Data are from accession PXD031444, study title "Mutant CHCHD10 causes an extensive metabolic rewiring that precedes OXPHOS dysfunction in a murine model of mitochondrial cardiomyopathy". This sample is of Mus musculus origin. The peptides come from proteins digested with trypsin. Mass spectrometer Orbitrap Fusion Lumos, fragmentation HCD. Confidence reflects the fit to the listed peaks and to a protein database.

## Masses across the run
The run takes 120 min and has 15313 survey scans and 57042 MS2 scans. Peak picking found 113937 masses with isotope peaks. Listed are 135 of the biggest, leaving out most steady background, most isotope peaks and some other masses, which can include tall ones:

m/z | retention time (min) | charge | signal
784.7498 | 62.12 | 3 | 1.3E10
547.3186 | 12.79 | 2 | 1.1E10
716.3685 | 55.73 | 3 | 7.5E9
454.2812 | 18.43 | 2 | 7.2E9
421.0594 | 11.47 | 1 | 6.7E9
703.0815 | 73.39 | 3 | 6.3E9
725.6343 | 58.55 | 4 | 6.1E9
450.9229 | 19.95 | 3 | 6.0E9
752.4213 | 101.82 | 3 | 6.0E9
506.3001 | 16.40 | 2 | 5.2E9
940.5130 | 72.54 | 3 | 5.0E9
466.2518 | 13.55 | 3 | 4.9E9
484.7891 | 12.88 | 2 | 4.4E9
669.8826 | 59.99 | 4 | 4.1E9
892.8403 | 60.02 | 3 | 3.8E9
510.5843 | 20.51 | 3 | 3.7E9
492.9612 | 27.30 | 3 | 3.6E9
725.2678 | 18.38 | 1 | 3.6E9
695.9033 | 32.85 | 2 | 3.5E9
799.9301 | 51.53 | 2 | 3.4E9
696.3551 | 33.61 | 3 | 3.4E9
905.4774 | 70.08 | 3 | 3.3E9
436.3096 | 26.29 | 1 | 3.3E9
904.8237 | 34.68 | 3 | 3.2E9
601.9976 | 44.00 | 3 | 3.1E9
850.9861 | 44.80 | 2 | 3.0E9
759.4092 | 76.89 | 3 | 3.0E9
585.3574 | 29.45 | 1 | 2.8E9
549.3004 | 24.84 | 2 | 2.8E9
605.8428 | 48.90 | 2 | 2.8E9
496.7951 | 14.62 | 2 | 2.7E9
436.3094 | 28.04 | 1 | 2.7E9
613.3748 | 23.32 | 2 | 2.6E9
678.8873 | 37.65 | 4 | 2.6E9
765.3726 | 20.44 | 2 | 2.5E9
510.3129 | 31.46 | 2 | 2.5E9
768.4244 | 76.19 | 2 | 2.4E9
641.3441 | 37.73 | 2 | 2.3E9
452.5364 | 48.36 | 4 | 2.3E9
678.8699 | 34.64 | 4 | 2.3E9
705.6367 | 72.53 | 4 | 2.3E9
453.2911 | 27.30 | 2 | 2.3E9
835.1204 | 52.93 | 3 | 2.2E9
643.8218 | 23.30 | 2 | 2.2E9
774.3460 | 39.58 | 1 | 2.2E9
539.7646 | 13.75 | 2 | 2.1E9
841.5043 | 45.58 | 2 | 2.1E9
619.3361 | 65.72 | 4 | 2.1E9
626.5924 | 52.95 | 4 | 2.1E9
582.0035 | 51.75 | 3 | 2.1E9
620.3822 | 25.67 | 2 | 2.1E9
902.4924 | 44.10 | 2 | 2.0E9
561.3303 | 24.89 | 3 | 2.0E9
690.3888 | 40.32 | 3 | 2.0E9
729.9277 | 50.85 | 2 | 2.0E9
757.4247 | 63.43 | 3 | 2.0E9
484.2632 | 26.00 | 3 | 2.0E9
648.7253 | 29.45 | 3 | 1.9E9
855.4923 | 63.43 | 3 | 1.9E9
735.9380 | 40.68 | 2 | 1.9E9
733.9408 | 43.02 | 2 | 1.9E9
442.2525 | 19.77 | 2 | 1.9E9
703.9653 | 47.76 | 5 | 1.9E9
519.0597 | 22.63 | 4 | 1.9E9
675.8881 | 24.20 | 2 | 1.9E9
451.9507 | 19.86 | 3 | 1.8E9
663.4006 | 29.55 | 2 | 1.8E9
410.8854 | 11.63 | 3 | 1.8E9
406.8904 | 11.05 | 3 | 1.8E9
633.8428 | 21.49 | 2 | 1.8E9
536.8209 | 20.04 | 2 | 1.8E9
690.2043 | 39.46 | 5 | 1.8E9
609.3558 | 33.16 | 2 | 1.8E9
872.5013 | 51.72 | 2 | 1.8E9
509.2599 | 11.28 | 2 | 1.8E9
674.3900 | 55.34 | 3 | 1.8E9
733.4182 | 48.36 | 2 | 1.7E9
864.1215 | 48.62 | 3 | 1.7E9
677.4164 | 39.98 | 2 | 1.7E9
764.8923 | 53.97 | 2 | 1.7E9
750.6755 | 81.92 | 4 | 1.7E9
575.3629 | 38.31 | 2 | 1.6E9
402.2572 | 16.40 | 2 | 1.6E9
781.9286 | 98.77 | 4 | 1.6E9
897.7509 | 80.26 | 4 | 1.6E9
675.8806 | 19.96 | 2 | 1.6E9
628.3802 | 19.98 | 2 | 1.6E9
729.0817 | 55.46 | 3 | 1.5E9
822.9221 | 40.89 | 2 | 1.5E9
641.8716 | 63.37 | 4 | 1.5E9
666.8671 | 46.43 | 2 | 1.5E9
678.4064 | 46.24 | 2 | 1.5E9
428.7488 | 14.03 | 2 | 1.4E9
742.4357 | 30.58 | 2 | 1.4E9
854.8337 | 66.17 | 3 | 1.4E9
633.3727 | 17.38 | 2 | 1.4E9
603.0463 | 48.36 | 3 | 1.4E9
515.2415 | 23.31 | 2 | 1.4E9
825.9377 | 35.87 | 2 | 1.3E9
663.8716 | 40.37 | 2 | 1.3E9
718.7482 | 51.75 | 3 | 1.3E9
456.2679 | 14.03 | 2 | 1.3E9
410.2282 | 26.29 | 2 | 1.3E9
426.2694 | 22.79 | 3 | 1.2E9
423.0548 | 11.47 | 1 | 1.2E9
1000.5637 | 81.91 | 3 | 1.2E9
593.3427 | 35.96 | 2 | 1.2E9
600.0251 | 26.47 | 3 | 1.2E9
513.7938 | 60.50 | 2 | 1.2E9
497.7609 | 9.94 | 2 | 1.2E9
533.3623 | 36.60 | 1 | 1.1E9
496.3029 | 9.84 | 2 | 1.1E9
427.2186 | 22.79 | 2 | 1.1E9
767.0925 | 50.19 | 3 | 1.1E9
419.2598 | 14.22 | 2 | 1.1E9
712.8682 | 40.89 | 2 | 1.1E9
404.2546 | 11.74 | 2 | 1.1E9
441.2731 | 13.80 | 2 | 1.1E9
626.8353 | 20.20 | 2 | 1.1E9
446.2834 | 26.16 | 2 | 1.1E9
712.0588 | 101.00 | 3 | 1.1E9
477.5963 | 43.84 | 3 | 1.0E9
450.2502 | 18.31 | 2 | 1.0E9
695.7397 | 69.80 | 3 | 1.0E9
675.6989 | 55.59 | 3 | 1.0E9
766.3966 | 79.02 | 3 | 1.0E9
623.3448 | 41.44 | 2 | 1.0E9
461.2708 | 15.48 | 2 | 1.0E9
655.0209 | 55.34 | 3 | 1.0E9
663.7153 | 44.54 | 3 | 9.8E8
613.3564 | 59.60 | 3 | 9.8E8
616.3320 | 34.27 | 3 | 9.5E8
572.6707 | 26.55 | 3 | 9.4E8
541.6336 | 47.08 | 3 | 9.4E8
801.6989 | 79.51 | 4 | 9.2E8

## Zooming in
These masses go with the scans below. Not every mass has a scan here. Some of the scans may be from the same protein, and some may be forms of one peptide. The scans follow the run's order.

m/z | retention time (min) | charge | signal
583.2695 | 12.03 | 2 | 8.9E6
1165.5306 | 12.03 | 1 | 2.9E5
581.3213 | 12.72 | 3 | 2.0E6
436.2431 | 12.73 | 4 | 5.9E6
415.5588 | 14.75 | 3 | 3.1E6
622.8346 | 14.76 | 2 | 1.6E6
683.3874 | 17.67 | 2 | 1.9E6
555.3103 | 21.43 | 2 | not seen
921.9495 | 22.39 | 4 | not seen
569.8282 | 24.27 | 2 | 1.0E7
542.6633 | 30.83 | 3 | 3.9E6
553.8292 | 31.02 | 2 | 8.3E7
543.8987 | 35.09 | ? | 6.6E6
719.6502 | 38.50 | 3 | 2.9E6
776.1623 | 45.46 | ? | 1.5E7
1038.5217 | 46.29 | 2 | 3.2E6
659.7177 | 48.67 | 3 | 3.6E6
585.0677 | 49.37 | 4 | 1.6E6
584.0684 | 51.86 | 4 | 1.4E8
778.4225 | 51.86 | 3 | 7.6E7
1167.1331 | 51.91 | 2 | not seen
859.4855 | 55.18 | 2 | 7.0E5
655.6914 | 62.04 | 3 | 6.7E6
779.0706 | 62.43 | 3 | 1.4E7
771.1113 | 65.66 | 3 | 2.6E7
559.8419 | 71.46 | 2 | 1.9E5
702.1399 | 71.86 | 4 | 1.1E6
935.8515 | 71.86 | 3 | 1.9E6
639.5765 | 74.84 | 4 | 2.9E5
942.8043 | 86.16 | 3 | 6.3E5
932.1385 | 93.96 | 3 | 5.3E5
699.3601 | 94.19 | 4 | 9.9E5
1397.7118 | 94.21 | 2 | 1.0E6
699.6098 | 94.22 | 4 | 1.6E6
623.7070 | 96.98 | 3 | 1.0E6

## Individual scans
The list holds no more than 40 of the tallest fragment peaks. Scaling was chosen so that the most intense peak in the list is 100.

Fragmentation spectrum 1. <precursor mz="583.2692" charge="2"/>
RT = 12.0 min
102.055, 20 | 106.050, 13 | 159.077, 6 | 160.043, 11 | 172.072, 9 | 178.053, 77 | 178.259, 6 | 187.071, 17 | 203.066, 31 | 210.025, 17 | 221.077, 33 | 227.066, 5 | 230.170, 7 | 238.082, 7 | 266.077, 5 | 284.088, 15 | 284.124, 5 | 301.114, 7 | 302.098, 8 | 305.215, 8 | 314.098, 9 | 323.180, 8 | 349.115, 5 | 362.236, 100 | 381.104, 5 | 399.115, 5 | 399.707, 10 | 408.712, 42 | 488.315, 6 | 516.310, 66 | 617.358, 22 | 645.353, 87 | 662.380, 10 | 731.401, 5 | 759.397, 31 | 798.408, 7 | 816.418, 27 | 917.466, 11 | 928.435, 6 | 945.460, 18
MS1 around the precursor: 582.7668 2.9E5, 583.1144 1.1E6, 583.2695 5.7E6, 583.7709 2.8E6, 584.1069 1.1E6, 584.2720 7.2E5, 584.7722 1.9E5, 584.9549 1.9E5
Matched peaks:
102.055 immonium E
106.050 y1
159.077 int. GE-CO
172.072 int. NG
187.071 int. GE
203.066 y2-H2O
221.077 y2
284.088 int. GED-H2O
284.124 int. PGE
301.114 int. GEN
302.098 int. GED
305.215 tag ion
362.236 b1
488.315 a3
516.310 b3
617.358 a4
645.353 b4
731.401 a5
759.397 b5
798.408 b6-H2O
816.418 b6
917.466 a7
928.435 b7-NH3
945.460 b7
Sequence: [TMTpro]-GPGENGEDS
Confidence in the match: 0.99
Lower-ranked matches: -

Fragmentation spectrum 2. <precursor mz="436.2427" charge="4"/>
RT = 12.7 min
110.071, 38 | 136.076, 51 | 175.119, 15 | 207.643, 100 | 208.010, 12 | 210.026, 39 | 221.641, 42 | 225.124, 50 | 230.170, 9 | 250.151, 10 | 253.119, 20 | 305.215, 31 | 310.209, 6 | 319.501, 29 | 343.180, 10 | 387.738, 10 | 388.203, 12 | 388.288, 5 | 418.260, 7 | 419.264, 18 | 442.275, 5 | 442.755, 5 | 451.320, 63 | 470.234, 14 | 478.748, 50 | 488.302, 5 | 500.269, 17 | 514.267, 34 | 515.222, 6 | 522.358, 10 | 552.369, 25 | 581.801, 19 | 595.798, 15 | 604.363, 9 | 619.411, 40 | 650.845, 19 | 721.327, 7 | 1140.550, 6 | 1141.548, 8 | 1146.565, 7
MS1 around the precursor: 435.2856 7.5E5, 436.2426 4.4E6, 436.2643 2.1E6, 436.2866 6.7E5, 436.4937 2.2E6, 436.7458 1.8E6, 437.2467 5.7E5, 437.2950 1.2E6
Matched peaks:
110.071 immonium H
136.076 immonium Y
221.641 b1++
250.151 b2++
305.215 tag ion
319.501 b6+++
343.180 b4++
442.275 b1
451.320 y1
470.234 b6-NH3++
478.748 b6++
514.267 b7++
552.369 y2
595.798 b8++
650.845 y9++
Sequence: [TMTpro]-HGADRDAYTK[TMTpro]
Confidence in the match: 0.99
Lower-ranked matches: -

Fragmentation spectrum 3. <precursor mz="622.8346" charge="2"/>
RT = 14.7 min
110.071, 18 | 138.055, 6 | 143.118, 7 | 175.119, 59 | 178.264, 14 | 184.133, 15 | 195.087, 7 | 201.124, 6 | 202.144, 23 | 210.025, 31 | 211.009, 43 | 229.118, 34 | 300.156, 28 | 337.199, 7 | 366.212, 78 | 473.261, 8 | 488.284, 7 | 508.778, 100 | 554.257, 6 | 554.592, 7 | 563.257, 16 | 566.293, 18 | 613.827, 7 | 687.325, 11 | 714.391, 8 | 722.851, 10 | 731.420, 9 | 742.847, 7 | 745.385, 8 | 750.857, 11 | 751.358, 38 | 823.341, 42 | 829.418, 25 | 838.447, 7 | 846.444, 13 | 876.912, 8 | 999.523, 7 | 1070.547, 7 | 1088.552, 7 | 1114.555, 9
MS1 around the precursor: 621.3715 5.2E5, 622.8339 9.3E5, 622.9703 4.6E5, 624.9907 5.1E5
Matched peaks:
175.119 y1
201.124 a2
229.118 b2
300.156 b3
366.212 y6++
473.261 y8++
508.778 y9++
566.293 y10++
613.827 p-H2O++
714.391 y6-NH3
731.420 y6
829.418 y7-NH3
846.444 y7
999.523 y9-NH3
1070.547 b10
1114.555 y10-NH3
Sequence: IDAVDAETVRR
Confidence in the match: 0.99
Lower-ranked matches: -

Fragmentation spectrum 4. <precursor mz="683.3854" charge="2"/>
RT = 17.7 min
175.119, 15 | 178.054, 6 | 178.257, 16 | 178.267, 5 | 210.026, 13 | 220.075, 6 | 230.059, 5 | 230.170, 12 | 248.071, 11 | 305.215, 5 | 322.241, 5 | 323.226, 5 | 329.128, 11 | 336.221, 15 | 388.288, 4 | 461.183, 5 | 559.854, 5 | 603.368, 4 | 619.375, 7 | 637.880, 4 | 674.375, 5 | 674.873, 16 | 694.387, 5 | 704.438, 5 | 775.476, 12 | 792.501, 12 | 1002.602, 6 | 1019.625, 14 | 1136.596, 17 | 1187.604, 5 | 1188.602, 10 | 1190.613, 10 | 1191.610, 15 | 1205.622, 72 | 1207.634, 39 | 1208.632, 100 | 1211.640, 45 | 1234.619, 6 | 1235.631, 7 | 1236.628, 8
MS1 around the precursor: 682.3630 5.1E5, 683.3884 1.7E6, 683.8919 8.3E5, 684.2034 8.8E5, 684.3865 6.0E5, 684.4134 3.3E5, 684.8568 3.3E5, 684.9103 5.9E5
Matched peaks:
175.119 y1
220.075 a2
230.059 b2-H2O
248.071 b2
305.215 tag ion
329.128 b3-H2O
461.183 b4
559.854 y7++
603.368 y8++
674.375 p-H2O++
674.873 p-NH3++
704.438 y3-NH3
775.476 y4-NH3
792.501 y4
1002.602 y6-NH3
1019.625 y6
Sequence: C[Carbamidomethyl]SVNLANK[TMTpro]R
Confidence in the match: 0.99
Lower-ranked matches: -

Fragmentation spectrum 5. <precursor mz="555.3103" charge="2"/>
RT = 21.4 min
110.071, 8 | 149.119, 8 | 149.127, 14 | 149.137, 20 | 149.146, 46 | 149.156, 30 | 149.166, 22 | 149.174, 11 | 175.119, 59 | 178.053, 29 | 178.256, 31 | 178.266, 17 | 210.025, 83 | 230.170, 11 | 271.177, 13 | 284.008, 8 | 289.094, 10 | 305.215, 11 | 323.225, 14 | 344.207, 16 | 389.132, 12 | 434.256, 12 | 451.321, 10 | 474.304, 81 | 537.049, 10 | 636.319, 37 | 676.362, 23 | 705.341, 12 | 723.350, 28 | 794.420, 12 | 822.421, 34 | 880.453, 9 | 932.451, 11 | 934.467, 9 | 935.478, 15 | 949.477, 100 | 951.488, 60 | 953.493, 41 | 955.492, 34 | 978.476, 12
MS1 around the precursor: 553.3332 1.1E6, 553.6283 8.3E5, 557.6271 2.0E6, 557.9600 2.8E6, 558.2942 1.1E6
Matched peaks:
175.119 y1
271.177 y2-NH3
305.215 tag ion
434.256 b1
474.304 y4
636.319 b3
676.362 y6
705.341 b4-H2O
723.350 b4
794.420 a5
822.421 b5
Sequence: [TMTpro]-ESDSVLR
Confidence in the match: 0.95
Lower-ranked matches: -

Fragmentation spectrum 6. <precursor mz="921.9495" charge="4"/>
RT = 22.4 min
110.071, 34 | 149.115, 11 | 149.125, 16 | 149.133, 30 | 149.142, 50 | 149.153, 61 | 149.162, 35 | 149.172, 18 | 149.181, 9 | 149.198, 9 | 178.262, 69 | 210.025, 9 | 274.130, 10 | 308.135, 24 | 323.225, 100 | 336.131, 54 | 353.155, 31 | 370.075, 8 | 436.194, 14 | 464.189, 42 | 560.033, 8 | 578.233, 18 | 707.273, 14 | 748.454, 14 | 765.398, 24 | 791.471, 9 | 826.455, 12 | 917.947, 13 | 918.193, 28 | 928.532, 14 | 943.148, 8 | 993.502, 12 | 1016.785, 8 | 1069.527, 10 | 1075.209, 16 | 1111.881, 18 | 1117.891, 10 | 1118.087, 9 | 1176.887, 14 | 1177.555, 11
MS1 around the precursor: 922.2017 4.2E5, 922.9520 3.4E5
Matched peaks: no assignments
Sequence: no confident match

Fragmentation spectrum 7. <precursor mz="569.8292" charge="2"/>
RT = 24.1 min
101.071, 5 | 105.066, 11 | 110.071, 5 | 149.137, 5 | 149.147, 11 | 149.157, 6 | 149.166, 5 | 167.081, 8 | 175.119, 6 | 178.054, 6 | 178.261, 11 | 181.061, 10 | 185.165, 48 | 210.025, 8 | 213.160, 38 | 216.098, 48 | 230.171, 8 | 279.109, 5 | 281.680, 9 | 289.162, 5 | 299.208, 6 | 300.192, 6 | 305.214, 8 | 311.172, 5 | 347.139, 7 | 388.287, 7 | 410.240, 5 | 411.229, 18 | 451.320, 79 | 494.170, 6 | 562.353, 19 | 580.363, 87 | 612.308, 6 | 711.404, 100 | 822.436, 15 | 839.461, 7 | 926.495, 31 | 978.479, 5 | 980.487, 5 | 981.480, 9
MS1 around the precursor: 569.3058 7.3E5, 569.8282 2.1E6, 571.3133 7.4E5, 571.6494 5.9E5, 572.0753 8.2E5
Matched peaks:
101.071 immonium Q
185.165 a2
213.160 b2
216.098 int. SQ
300.192 b3
305.214 tag ion
347.139 int. SQM
410.240 b4-H2O
451.320 y1
562.353 y2-H2O
580.363 y2
711.404 y3
822.436 y4-NH3
839.461 y4
926.495 y5
Sequence: VLSQMEK[TMTpro]
Confidence in the match: 0.99
Lower-ranked matches: -

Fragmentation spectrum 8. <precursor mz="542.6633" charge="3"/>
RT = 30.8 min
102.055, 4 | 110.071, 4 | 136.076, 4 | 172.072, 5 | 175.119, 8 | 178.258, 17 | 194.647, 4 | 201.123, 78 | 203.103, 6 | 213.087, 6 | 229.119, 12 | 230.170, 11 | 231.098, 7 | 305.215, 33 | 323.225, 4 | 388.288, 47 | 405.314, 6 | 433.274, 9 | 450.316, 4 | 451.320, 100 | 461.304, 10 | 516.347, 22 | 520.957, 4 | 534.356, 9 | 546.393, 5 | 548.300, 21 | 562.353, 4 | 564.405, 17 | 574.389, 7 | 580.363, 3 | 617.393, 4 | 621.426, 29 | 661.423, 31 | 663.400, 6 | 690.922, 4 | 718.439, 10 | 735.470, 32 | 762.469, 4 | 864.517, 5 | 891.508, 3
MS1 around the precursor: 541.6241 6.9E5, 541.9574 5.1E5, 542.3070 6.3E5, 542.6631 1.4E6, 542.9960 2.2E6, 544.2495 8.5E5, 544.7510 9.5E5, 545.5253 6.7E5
Matched peaks:
102.055 immonium E
172.072 int. NG
201.123 a2
203.103 int. TE-CO
213.087 int. TE-H2O
229.119 b2
231.098 int. TE
305.215 tag ion
451.320 y1
516.347 int. K[TMTpro]T-H2O
534.356 int. K[TMTpro]T
546.393 y2-H2O
564.405 y2
621.426 y3
661.423 b3
663.400 int. K[TMTpro]TE
690.922 y7-NH3++
718.439 y4-NH3
735.470 y4
762.469 b4
864.517 y5
891.508 b5
Sequence: DIK[TMTpro]TENGLK[TMTpro]
Confidence in the match: 0.99
Lower-ranked matches: -

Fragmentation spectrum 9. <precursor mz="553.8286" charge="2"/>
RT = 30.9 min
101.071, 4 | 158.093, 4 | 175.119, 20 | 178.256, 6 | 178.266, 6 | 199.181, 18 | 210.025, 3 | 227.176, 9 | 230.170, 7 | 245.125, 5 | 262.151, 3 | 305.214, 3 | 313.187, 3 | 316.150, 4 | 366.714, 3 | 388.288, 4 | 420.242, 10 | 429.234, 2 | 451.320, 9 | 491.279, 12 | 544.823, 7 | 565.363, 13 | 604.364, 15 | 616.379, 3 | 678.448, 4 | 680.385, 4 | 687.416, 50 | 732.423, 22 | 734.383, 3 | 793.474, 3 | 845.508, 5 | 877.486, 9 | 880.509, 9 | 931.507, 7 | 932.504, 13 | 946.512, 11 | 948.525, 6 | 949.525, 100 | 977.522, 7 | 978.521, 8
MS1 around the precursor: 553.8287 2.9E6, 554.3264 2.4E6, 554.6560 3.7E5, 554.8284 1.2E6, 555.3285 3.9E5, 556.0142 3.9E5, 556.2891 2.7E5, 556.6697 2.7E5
Matched peaks:
101.071 immonium Q
158.093 y1-NH3
175.119 y1
245.125 y2-NH3
262.151 y2
305.214 tag ion
313.187 int. ALQ
420.242 b1
491.279 b2
544.823 p-H2O++
604.364 b3
616.379 y5
687.416 y6
732.423 b4
845.508 b5
Sequence: [TMTpro]-DALQISR
Confidence in the match: 0.95
Lower-ranked matches: [TMTpro]-DALQLSR [0.05]

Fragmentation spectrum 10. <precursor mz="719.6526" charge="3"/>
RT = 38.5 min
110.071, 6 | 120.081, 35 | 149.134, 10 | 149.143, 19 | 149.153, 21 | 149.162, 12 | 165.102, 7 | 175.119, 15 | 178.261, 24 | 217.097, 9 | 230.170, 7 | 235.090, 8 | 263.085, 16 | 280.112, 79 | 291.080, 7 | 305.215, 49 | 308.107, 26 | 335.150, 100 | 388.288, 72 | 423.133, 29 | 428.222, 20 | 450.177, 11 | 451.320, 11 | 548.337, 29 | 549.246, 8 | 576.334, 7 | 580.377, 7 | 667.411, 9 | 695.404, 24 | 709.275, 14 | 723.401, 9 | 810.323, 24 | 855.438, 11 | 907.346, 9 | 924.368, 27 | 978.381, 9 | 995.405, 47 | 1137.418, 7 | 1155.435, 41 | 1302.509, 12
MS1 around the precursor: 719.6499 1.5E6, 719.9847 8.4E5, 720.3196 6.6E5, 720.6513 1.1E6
Matched peaks:
120.081 immonium F
175.119 y1
280.112 a2
305.215 tag ion
308.107 b2
335.150 y2
423.133 b3
428.222 b4++
450.177 y3
548.337 int. DK[TMTpro]
549.246 y4
580.377 int. K[TMTpro]F
695.404 int. FDK[TMTpro]
709.275 y5
810.323 y6
855.438 b4
907.346 y7-NH3
924.368 y7
978.381 y8-NH3
995.405 y8
1137.418 y9-H2O
1155.435 y9
1302.509 y10
Sequence: C[Carbamidomethyl]FDK[TMTpro]FC[Carbamidomethyl]ANTC[Carbamidomethyl]VDC[Carbamidomethyl]R
Confidence in the match: 0.99
Lower-ranked matches: -

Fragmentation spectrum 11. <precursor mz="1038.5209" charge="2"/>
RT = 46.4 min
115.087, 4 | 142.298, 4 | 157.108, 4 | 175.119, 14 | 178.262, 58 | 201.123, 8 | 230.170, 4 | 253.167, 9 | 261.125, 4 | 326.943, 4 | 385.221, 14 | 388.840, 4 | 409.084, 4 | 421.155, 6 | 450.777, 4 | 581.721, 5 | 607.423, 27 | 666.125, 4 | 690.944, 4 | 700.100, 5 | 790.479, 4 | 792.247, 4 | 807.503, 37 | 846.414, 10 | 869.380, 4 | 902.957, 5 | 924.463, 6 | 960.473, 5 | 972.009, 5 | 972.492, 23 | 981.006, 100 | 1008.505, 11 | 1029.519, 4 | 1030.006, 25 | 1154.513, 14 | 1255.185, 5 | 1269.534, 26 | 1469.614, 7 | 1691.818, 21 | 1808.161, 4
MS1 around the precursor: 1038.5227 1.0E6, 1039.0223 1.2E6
Matched peaks:
157.108 y1-H2O
175.119 y1
201.123 a2
261.125 int. PY
385.221 b3
421.155 int. PYC[Carbamidomethyl]
607.423 y2
790.479 y4-NH3
807.503 y4
846.414 y10++
924.463 y11++
972.009 y12-H2O++
972.492 y12-NH3++
981.006 y12++
1029.519 p-H2O++
1030.006 p-NH3++
1154.513 b8
1269.534 b9
1469.614 b11
1691.818 y10
Sequence: DIRPYC[Carbamidomethyl]YWDAEK[TMTpro]R
Confidence in the match: 0.99
Lower-ranked matches: -

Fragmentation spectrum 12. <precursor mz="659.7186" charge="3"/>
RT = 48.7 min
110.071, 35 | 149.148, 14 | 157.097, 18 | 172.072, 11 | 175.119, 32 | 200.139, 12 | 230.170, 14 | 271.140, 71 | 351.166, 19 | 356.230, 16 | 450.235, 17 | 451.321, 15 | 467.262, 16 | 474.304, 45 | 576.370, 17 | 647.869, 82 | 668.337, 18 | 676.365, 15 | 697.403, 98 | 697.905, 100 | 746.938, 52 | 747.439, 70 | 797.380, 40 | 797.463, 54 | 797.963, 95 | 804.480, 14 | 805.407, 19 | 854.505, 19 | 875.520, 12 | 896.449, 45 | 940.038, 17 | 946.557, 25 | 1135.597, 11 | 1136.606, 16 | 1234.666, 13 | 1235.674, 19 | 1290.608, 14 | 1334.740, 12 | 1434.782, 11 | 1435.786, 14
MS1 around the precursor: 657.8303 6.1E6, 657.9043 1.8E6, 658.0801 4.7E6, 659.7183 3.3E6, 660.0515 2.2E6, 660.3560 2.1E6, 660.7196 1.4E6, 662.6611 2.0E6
Against scan 5, the neutral mass is about 867.53 Da heavier. Recurring here: that scan's y1, y4 and y6.
Matched peaks:
157.097 b2
172.072 int. GN
175.119 y1
271.140 b3
467.262 b5-H2O
474.304 y4
647.869 y9++
676.365 y6
697.403 y10++
697.905 y10++ 13C
746.938 y11++
747.439 y11++ 13C
797.463 y12++
797.963 y12++ 13C
805.407 y7
Sequence: VGNLTVVGK[TMTpro]ESDSVLR
Confidence in the match: 0.99
Lower-ranked matches: -

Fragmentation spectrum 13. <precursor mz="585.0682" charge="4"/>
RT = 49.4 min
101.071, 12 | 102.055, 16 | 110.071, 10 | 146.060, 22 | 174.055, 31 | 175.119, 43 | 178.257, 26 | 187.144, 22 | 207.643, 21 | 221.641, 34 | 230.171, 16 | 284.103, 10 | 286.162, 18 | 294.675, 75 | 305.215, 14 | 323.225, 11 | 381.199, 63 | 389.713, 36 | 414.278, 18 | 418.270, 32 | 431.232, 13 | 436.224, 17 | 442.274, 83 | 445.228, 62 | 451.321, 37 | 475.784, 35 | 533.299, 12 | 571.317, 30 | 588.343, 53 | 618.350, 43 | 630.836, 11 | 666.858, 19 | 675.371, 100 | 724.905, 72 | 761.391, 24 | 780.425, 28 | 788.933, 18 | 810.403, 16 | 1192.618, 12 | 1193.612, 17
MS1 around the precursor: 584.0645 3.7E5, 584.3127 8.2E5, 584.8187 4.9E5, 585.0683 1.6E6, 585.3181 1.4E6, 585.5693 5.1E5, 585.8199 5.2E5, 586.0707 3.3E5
Matched peaks:
101.071 immonium Q
102.055 immonium E
110.071 immonium H
175.119 y1
221.641 b1++
286.162 b2++
305.215 tag ion
381.199 b3++
414.278 a1
418.270 y4++
436.224 b4-H2O++
442.274 b1
445.228 b4++
475.784 y5++
533.299 y6++
571.317 b2
618.350 y8++
666.858 y9-NH3++
675.371 y9++
724.905 y10++
761.391 b3
780.425 y11-NH3++
788.933 y11++
Sequence: [TMTpro]-HEW[Trp->Kynurenin]QVNGLDDIK[TMTpro]DR
Confidence in the match: 0.90
Lower-ranked matches: -

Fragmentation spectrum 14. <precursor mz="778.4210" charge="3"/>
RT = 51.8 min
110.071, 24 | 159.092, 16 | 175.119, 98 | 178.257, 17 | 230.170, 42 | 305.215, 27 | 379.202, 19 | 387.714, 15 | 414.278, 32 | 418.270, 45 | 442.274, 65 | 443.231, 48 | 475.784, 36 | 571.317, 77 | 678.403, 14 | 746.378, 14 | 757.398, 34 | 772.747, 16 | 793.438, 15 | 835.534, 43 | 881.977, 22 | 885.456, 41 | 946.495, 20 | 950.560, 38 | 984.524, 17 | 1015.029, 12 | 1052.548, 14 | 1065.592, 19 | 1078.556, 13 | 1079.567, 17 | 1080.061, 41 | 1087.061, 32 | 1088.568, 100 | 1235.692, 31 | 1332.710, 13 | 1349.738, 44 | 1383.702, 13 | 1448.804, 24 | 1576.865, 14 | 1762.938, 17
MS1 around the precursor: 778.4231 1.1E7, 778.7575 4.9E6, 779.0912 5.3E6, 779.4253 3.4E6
Compared with scan 13, this peptide measures about 4.00 Da lighter. The peaks in common include scan 13's b1, b2, y1, y4++ and y5++. Moved by the same mass, divided by the ion's charge: that scan's b3 to 757.398, b3++ to 379.202, b4++ to 443.231.
Matched peaks:
110.071 immonium H
159.092 immonium W
175.119 y1
305.215 tag ion
379.202 b3++
414.278 a1
418.270 y4++
442.274 b1
443.231 b4++
475.784 y5++
571.317 b2
757.398 b3
772.747 p-NH3+++
835.534 y4
881.977 y12++
885.456 b4
946.495 y13++
950.560 y5
984.524 b5
1065.592 y6
1235.692 y8
1332.710 y9-NH3
1349.738 y9
1383.702 b9
1448.804 y10
1576.865 y11
1762.938 y12
Sequence: [TMTpro]-HEWQVNGLDDIK[TMTpro]DR
Confidence in the match: 0.99
Lower-ranked matches: -

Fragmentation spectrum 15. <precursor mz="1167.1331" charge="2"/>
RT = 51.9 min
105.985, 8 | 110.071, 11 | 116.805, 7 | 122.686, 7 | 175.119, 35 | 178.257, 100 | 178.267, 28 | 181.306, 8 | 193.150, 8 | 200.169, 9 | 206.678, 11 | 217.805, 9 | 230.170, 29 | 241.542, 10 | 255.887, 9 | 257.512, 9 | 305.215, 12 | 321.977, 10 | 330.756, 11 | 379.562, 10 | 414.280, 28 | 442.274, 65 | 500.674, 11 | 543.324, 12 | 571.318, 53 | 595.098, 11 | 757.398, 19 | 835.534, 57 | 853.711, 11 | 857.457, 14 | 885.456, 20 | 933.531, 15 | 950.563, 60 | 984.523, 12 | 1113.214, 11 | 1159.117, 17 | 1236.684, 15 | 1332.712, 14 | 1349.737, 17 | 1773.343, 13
Same neutral mass as scan 14, in a different charge state and at about the same time. Recurring here: that scan's b2, b3, b4, b5, y1, y4, y5 and y9.
Matched peaks:
110.071 immonium H
175.119 y1
305.215 tag ion
414.280 a1
442.274 b1
543.324 a2
571.318 b2
757.398 b3
835.534 y4
857.457 a4
885.456 b4
933.531 y5-NH3
950.563 y5
984.523 b5
1332.712 y9-NH3
1349.737 y9
Sequence: [TMTpro]-HEWQVNGLDDIK[TMTpro]DR
Confidence in the match: 0.99
Lower-ranked matches: -

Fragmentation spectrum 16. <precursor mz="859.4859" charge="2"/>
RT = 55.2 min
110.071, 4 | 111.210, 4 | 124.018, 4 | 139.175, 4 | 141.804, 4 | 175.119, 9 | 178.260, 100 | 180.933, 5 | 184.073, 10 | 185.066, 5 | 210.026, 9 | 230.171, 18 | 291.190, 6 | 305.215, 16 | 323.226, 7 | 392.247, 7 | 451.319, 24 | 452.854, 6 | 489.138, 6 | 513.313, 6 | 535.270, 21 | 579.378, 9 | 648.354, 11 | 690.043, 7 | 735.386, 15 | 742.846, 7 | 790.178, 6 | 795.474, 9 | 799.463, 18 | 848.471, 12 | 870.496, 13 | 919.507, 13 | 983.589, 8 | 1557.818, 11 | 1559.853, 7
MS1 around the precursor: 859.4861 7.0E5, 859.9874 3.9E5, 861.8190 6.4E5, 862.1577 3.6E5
Matched peaks:
305.215 tag ion
392.247 a1
451.319 y1
535.270 b2
579.378 y2
648.354 b3
735.386 b4
799.463 y4
848.471 b5
870.496 y5
919.507 b6
983.589 y6
Sequence: [TMTpro]-DDLSLAGYQK[TMTpro]
Confidence in the match: 0.99
Lower-ranked matches: -

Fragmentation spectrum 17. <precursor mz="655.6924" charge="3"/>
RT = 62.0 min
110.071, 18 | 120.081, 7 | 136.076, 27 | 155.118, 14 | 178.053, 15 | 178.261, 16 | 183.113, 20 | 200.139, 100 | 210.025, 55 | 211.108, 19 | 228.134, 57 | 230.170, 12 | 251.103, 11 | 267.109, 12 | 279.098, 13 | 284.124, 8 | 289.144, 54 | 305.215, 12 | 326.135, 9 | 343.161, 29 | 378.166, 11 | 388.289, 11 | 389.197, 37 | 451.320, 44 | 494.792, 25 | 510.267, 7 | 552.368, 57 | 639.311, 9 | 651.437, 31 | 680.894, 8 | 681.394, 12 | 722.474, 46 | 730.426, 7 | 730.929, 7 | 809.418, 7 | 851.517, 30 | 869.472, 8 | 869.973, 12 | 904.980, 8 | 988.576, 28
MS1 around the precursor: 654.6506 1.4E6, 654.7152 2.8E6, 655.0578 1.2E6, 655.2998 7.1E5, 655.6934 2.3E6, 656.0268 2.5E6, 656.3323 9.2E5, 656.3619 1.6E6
Matched peaks:
110.071 immonium H
136.076 immonium Y
200.139 a2
211.108 b2-NH3
228.134 b2
251.103 int. DY-CO
267.109 int. HE
279.098 int. DY
305.215 tag ion
326.135 b3-NH3
343.161 b3
378.166 int. DYV
451.320 y1
494.792 y6++
552.368 y2
651.437 y3
680.894 y10++
681.394 y10++ 13C
722.474 y4
730.426 y11++
730.929 y11++ 13C
851.517 y5
869.472 y13++
869.973 y13++ 13C
988.576 y6
Sequence: NLDYVATSIHEAVTK[TMTpro]
Confidence in the match: 0.99
Lower-ranked matches: -

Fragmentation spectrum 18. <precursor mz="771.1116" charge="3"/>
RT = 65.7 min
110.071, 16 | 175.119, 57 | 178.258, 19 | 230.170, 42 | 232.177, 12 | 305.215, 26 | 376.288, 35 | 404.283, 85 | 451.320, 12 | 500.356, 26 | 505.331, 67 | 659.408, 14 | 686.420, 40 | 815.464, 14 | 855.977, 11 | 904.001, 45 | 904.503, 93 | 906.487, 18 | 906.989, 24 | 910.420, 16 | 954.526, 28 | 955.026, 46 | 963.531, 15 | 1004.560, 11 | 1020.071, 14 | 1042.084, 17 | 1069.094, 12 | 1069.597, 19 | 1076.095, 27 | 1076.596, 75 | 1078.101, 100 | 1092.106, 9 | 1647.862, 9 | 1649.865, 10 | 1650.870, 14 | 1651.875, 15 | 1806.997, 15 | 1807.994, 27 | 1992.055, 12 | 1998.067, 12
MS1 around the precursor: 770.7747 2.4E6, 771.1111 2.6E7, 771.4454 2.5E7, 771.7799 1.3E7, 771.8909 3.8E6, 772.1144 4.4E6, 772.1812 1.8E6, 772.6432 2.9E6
Matched peaks:
175.119 y1
305.215 tag ion
376.288 a1
404.283 b1
500.356 y4
505.331 b2
659.408 b4
686.420 y6
815.464 y7
904.001 y13++
904.503 y13++ 13C
906.487 b11++
906.989 b11++ 13C
954.526 y14++
955.026 y14++ 13C
1806.997 y13
1807.994 y13 13C
Sequence: [TMTpro]-VTPGFEEK[TMTpro]EGELLVR
Confidence in the match: 0.99
Lower-ranked matches: -

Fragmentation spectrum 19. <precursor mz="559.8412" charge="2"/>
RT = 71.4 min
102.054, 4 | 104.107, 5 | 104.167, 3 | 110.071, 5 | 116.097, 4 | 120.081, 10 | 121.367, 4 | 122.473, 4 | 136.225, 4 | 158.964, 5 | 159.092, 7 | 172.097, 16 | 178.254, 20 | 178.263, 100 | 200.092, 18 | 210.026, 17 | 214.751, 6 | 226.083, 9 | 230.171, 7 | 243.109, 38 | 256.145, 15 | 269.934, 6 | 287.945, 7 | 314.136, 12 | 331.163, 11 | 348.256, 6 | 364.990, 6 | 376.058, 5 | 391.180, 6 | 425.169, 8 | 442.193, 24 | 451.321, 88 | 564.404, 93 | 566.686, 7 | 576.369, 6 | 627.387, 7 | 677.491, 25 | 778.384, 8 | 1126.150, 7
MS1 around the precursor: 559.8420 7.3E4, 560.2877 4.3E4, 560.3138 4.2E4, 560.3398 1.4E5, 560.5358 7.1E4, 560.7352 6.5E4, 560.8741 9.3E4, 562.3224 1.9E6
Matched peaks: no assignments
Sequence: no peptide assigned

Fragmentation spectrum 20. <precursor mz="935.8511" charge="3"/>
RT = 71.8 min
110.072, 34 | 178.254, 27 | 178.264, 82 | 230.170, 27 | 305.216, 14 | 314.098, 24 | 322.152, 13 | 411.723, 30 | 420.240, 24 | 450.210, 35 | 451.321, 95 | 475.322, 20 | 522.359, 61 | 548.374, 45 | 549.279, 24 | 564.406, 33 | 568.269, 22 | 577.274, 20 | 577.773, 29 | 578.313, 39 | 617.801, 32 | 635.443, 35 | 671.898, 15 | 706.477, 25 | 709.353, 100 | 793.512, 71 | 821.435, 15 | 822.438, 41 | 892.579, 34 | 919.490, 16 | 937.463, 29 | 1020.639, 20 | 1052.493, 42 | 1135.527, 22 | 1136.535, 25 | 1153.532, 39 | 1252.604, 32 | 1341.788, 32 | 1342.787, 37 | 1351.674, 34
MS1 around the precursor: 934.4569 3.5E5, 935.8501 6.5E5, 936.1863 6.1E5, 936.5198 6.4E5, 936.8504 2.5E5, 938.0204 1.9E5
Matched peaks:
110.072 immonium H
305.216 tag ion
322.152 int. PSH
420.240 b1
450.210 int. PSHQ
451.321 y1
522.359 y2
549.279 int. PSHQV
578.313 b3
635.443 y3
706.477 y4
709.353 b4
793.512 y5
822.438 b5
892.579 y6
937.463 b6
1020.639 y7
1052.493 b7
1135.527 b8-H2O
1136.535 b8-H2O 13C
1153.532 b8
1252.604 b9
1341.788 y10
1342.787 y10 13C
1351.674 b10
Sequence: [TMTpro]-DSAMIDDTVVIPSHQVSALAK[TMTpro]
Confidence in the match: 0.99
Lower-ranked matches: -

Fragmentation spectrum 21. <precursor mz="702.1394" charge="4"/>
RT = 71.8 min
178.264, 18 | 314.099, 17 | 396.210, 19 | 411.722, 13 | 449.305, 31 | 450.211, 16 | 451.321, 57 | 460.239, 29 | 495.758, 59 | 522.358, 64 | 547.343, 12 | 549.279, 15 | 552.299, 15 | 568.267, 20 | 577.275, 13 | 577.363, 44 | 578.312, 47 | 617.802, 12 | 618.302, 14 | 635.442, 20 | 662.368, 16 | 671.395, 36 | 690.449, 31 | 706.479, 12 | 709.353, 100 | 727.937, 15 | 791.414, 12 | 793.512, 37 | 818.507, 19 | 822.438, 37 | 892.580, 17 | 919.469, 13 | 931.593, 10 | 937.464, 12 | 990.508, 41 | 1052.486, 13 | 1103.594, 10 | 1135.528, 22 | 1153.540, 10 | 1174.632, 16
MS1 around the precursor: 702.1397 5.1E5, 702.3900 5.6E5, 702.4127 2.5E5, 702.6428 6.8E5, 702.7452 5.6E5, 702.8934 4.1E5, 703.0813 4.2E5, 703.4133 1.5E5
Same neutral mass as scan 20, at another charge and at about the same time. Shared peaks include that scan's b7, b8, y1, y2, y3, y4, y5 and y6.
Matched peaks:
450.211 int. PSHQ
451.321 y1
522.358 y2
549.279 int. PSHQV
578.312 b3
635.442 y3
671.395 y10++
706.479 y4
709.353 b4
727.937 y11++
793.512 y5
822.438 b5
892.580 y6
937.464 b6
1052.486 b7
1135.528 b8-H2O
1153.540 b8
Sequence: [TMTpro]-DSAMIDDTVVIPSHQVSALAK[TMTpro]
Confidence in the match: 0.99
Lower-ranked matches: -

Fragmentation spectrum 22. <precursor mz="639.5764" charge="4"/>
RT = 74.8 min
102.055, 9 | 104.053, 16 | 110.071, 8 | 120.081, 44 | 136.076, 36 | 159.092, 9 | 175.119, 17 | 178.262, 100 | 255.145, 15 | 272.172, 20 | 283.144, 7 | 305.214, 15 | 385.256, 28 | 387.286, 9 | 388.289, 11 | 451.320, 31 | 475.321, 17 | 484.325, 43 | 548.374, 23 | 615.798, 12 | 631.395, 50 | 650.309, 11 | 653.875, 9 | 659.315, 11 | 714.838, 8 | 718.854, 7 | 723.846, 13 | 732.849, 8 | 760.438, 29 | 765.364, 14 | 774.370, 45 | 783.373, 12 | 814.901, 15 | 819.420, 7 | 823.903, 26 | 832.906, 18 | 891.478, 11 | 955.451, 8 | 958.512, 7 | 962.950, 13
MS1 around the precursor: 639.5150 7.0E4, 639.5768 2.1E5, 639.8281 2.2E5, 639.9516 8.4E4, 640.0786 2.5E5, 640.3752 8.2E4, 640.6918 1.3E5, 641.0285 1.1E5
Matched peaks:
102.055 a1
104.053 immonium M
110.071 immonium H
120.081 immonium F
175.119 y1
255.145 y2-NH3
272.172 y2
305.214 tag ion
385.256 y3
484.325 y4
615.798 b8++
631.395 y5
650.309 b9-H2O++
659.315 b9++
723.846 b10-H2O++
732.849 b10++
760.438 y6
774.370 b11-H2O++
783.373 b11++
823.903 b12-H2O++
832.906 b12++
891.478 y7
962.950 b14++
Sequence: ESGEK[TMTpro]EEHSFTVMEFVLPR
Confidence in the match: 0.99
Lower-ranked matches: -

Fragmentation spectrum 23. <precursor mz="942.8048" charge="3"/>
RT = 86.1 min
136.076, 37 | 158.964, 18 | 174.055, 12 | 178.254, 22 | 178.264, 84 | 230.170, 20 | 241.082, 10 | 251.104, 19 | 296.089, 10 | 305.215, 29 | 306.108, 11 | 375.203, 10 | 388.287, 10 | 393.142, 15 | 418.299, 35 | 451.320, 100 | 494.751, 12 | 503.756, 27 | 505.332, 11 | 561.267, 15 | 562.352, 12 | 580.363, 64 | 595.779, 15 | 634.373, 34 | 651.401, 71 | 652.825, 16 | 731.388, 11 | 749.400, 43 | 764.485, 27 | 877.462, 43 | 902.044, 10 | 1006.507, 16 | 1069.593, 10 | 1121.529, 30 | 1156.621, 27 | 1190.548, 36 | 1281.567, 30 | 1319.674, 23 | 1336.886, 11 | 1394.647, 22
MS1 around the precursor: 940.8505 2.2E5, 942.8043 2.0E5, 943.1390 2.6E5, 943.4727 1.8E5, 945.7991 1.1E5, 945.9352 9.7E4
Matched peaks:
136.076 immonium Y
251.104 int. YS
305.215 tag ion
306.108 int. SW[Dioxidation]
393.142 int. SSW[Dioxidation]
418.299 b1
451.320 y1
505.332 b2
562.352 y2-H2O
580.363 y2
634.373 b3
651.401 y3
731.388 b4-H2O
749.400 b4
764.485 y4
877.462 b5
1006.507 b6
1069.593 y6
1121.529 b7
1156.621 y7
1281.567 b8
1319.674 y8
1394.647 b9
Sequence: [TMTpro]-LSEDQEDC[Carbamidomethyl]ILYSSW[Dioxidation]LAEK[TMTpro]
Confidence in the match: 0.90
Lower-ranked matches: -

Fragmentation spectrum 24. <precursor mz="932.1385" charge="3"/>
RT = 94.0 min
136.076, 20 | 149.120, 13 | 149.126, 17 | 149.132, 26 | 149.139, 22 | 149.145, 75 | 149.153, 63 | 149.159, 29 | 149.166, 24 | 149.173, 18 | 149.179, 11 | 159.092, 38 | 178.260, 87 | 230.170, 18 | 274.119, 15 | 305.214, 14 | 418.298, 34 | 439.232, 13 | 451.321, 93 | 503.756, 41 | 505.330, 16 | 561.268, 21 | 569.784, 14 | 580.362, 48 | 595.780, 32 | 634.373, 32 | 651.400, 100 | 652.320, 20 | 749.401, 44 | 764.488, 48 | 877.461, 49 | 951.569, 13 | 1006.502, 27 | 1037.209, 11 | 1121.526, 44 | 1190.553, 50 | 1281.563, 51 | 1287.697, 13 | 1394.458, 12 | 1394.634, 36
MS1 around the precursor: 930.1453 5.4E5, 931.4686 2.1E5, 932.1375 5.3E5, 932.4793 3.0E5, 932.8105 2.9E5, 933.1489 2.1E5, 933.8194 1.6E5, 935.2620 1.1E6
Compared with scan 23, the neutral mass is about 32.00 Da lighter. Shared peaks include that scan's b6, b7, b8, b9, y1, y2, y3 and y4. Moved by the same mass: scan 23's y8 to 1287.697.
Matched peaks:
136.076 immonium Y
159.092 immonium W
274.119 int. SW
305.214 tag ion
418.298 b1
451.321 y1
505.330 b2
580.362 y2
634.373 b3
651.400 y3
749.401 b4
764.488 y4
877.461 b5
1006.502 b6
1121.526 b7
1281.563 b8
1287.697 y8
1394.634 b9
Sequence: [TMTpro]-LSEDQEDC[Carbamidomethyl]ILYSSWLAEK[TMTpro]
Confidence in the match: 0.90
Lower-ranked matches: -

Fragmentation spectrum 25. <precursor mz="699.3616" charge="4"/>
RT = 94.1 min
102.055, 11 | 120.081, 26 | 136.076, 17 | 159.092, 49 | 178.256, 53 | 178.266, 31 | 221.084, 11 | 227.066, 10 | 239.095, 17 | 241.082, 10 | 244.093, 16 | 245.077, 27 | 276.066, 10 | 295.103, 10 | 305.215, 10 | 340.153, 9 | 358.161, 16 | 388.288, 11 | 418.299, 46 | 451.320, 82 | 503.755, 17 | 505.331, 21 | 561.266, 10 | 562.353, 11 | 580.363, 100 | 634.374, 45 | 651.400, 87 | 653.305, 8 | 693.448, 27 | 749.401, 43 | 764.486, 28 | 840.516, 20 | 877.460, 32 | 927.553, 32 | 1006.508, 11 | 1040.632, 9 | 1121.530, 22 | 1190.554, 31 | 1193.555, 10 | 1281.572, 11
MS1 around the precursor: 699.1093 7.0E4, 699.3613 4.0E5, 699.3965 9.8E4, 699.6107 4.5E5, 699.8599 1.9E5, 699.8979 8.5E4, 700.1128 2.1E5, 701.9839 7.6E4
The same neutral mass as scan 24, in a different charge state and at about the same time. Shared peaks include scan 24's b5, b6, b7, b8, y1, y2, y3 and y4.
Matched peaks:
102.055 immonium E
136.076 immonium Y
159.092 immonium W
227.066 int. ED-H2O
244.093 int. DQ
245.077 int. ED
276.066 int. DC[Carbamidomethyl]
305.215 tag ion
418.299 b1
451.320 y1
505.331 b2
562.353 y2-H2O
580.363 y2
634.374 b3
651.400 y3
749.401 b4
764.486 y4
877.460 b5
1006.508 b6
1121.530 b7
1281.572 b8
Sequence: [TMTpro]-LSEDQEDC[Carbamidomethyl]ILYSSWLAEK[TMTpro]
Confidence in the match: 0.99
Lower-ranked matches: -

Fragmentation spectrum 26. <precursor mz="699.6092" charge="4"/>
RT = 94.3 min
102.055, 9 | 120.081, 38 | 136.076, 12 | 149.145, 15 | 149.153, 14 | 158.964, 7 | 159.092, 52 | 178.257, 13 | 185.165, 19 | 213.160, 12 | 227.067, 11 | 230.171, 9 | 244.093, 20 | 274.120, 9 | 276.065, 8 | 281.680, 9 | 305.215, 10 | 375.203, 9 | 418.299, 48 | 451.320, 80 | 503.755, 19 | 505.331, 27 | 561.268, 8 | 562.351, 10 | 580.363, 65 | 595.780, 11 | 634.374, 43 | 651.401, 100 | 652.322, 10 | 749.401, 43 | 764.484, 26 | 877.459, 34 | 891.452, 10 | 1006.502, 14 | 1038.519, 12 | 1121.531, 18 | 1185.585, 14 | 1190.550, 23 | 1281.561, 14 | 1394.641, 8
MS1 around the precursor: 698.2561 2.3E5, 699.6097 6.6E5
Matched peaks:
102.055 immonium E
136.076 immonium Y
159.092 immonium W
244.093 int. DQ
274.120 int. C[Carbamidomethyl]I
276.065 int. DC[Carbamidomethyl]
281.680 y2-H2O++
305.215 tag ion
418.299 b1
451.320 y1
505.331 b2
562.351 y2-H2O
580.363 y2
634.374 b3
651.401 y3
749.401 b4
764.484 y4
877.459 b5
1006.502 b6
1121.531 b7
1281.561 b8
1394.641 b9
Sequence: [TMTpro]-LSEDQEDC[Carbamidomethyl]ILYSSWLAEK[TMTpro] at M+1
Confidence in the match: 0.99
Lower-ranked matches: -

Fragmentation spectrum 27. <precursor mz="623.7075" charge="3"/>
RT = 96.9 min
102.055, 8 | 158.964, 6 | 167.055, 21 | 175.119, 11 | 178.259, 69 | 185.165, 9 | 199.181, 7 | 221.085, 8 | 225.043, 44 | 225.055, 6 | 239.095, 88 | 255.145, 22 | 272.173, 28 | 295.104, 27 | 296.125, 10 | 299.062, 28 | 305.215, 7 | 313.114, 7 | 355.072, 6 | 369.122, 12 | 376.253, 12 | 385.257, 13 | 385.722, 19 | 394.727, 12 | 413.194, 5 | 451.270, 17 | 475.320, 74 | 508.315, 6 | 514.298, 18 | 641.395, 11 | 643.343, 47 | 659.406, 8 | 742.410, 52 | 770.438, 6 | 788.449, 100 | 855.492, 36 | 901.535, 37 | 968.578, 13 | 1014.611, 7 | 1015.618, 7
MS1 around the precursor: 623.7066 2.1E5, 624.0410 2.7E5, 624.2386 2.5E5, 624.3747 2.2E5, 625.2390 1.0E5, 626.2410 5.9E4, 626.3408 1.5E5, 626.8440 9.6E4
Matched peaks:
102.055 immonium E
175.119 y1
255.145 y2-NH3
272.173 y2
305.215 tag ion
376.253 b1
385.257 y3
475.320 b2
514.298 y4
641.395 b4-H2O
643.343 y5
659.406 b4
742.410 y6
770.438 b5-H2O
788.449 b5
855.492 y7
901.535 b6
968.578 y8
1014.611 b7
1015.618 b7 13C
Sequence: [TMTpro]-AVPSELLLVEEIPR
Confidence in the match: 0.99
Lower-ranked matches: -

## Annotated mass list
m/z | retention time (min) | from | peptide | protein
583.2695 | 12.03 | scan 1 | [TMTpro]-GPGENGEDS | Twf2
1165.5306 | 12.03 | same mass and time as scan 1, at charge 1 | [TMTpro]-GPGENGEDS | Twf2
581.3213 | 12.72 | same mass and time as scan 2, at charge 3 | [TMTpro]-HGADRDAYTK[TMTpro] | Ank2
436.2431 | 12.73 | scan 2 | [TMTpro]-HGADRDAYTK[TMTpro] | Ank2
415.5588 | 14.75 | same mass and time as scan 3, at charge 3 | IDAVDAETVRR | Pmpcb
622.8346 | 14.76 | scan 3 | IDAVDAETVRR | Pmpcb
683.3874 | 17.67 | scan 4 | C[Carbamidomethyl]SVNLANK[TMTpro]R | Fhl1
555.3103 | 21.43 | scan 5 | [TMTpro]-ESDSVLR | Got1
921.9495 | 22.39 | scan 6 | unknown | -
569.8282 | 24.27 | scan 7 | VLSQMEK[TMTpro] | Got1
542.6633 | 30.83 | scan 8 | DIK[TMTpro]TENGLK[TMTpro] | Mug1 (or a close relative)
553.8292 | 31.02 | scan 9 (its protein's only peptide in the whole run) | [TMTpro]-DALQISR | Dpep1 (or a close relative) (rests on one peptide)
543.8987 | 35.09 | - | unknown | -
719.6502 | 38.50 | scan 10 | C[Carbamidomethyl]FDK[TMTpro]FC[Carbamidomethyl]ANTC[Carbamidomethyl]VDC[Carbamidomethyl]R | Fhl1
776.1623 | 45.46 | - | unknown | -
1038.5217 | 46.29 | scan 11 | DIRPYC[Carbamidomethyl]YWDAEK[TMTpro]R | Got1
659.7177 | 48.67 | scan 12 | VGNLTVVGK[TMTpro]ESDSVLR | Got1
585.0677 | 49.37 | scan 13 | [TMTpro]-HEW[Trp->Kynurenin]QVNGLDDIK[TMTpro]DR | Cfl2
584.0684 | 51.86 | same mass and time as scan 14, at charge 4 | [TMTpro]-HEWQVNGLDDIK[TMTpro]DR | Cfl2
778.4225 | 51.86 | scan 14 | [TMTpro]-HEWQVNGLDDIK[TMTpro]DR | Cfl2
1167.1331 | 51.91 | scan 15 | [TMTpro]-HEWQVNGLDDIK[TMTpro]DR | Cfl2
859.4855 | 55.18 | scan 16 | [TMTpro]-DDLSLAGYQK[TMTpro] | Twf2
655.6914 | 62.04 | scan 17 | NLDYVATSIHEAVTK[TMTpro] | Got1
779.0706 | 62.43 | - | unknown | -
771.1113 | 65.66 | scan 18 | [TMTpro]-VTPGFEEK[TMTpro]EGELLVR | Acsf3
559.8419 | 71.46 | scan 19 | unknown | -
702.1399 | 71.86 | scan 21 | [TMTpro]-DSAMIDDTVVIPSHQVSALAK[TMTpro] | Ank2
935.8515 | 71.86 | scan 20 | [TMTpro]-DSAMIDDTVVIPSHQVSALAK[TMTpro] | Ank2
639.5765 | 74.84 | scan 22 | ESGEK[TMTpro]EEHSFTVMEFVLPR | Mug1
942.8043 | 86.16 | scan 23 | [TMTpro]-LSEDQEDC[Carbamidomethyl]ILYSSW[Dioxidation]LAEK[TMTpro] | Mug1
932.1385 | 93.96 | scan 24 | [TMTpro]-LSEDQEDC[Carbamidomethyl]ILYSSWLAEK[TMTpro] | Mug1
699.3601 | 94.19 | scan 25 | [TMTpro]-LSEDQEDC[Carbamidomethyl]ILYSSWLAEK[TMTpro] | Mug1
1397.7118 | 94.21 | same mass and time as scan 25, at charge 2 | [TMTpro]-LSEDQEDC[Carbamidomethyl]ILYSSWLAEK[TMTpro] | Mug1
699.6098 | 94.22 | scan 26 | [TMTpro]-LSEDQEDC[Carbamidomethyl]ILYSSWLAEK[TMTpro] at M+1 | Mug1
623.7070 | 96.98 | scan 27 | [TMTpro]-AVPSELLLVEEIPR | Acsf3

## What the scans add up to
- Scans 1 and 16: 2 peptides of Twinfilin-2 (Twf2, Q9Z0P5). These scans cover residues 127-136 and 341-349 of its 349 residues.
- Scans 2, 20 and 21: 2 peptides of Ankyrin-2 (Ank2, Q8C8R3). These scans cover residues 717-726 and 918-938 of its 3898 residues.
- Scans 4 and 10: 2 peptides of Four and a half LIM domains protein 1 (Fhl1, P97447). These scans cover residues 31-44 and 255-263 of its 280 residues.
- Scans 5, 7, 11, 12 and 17: 5 peptides of Aspartate aminotransferase, cytoplasmic (Got1, P05201). These scans cover residues 155-167, 268-290 and 397-411 of its 413 residues.
- Scans 8, 22, 23, 24, 25 and 26: 3 peptides of Murinoglobulin-1 (Mug1, P28665). These scans cover residues 180-188, 210-228 and 627-644 of its 1476 residues. 1 of the peptides could also come from a close relative.
- Scans 18 and 27: 2 peptides of Malonate--CoA ligase ACSF3, mitochondrial (Acsf3, Q3URE1). These scans cover residues 412-426 and 543-556 of its 583 residues.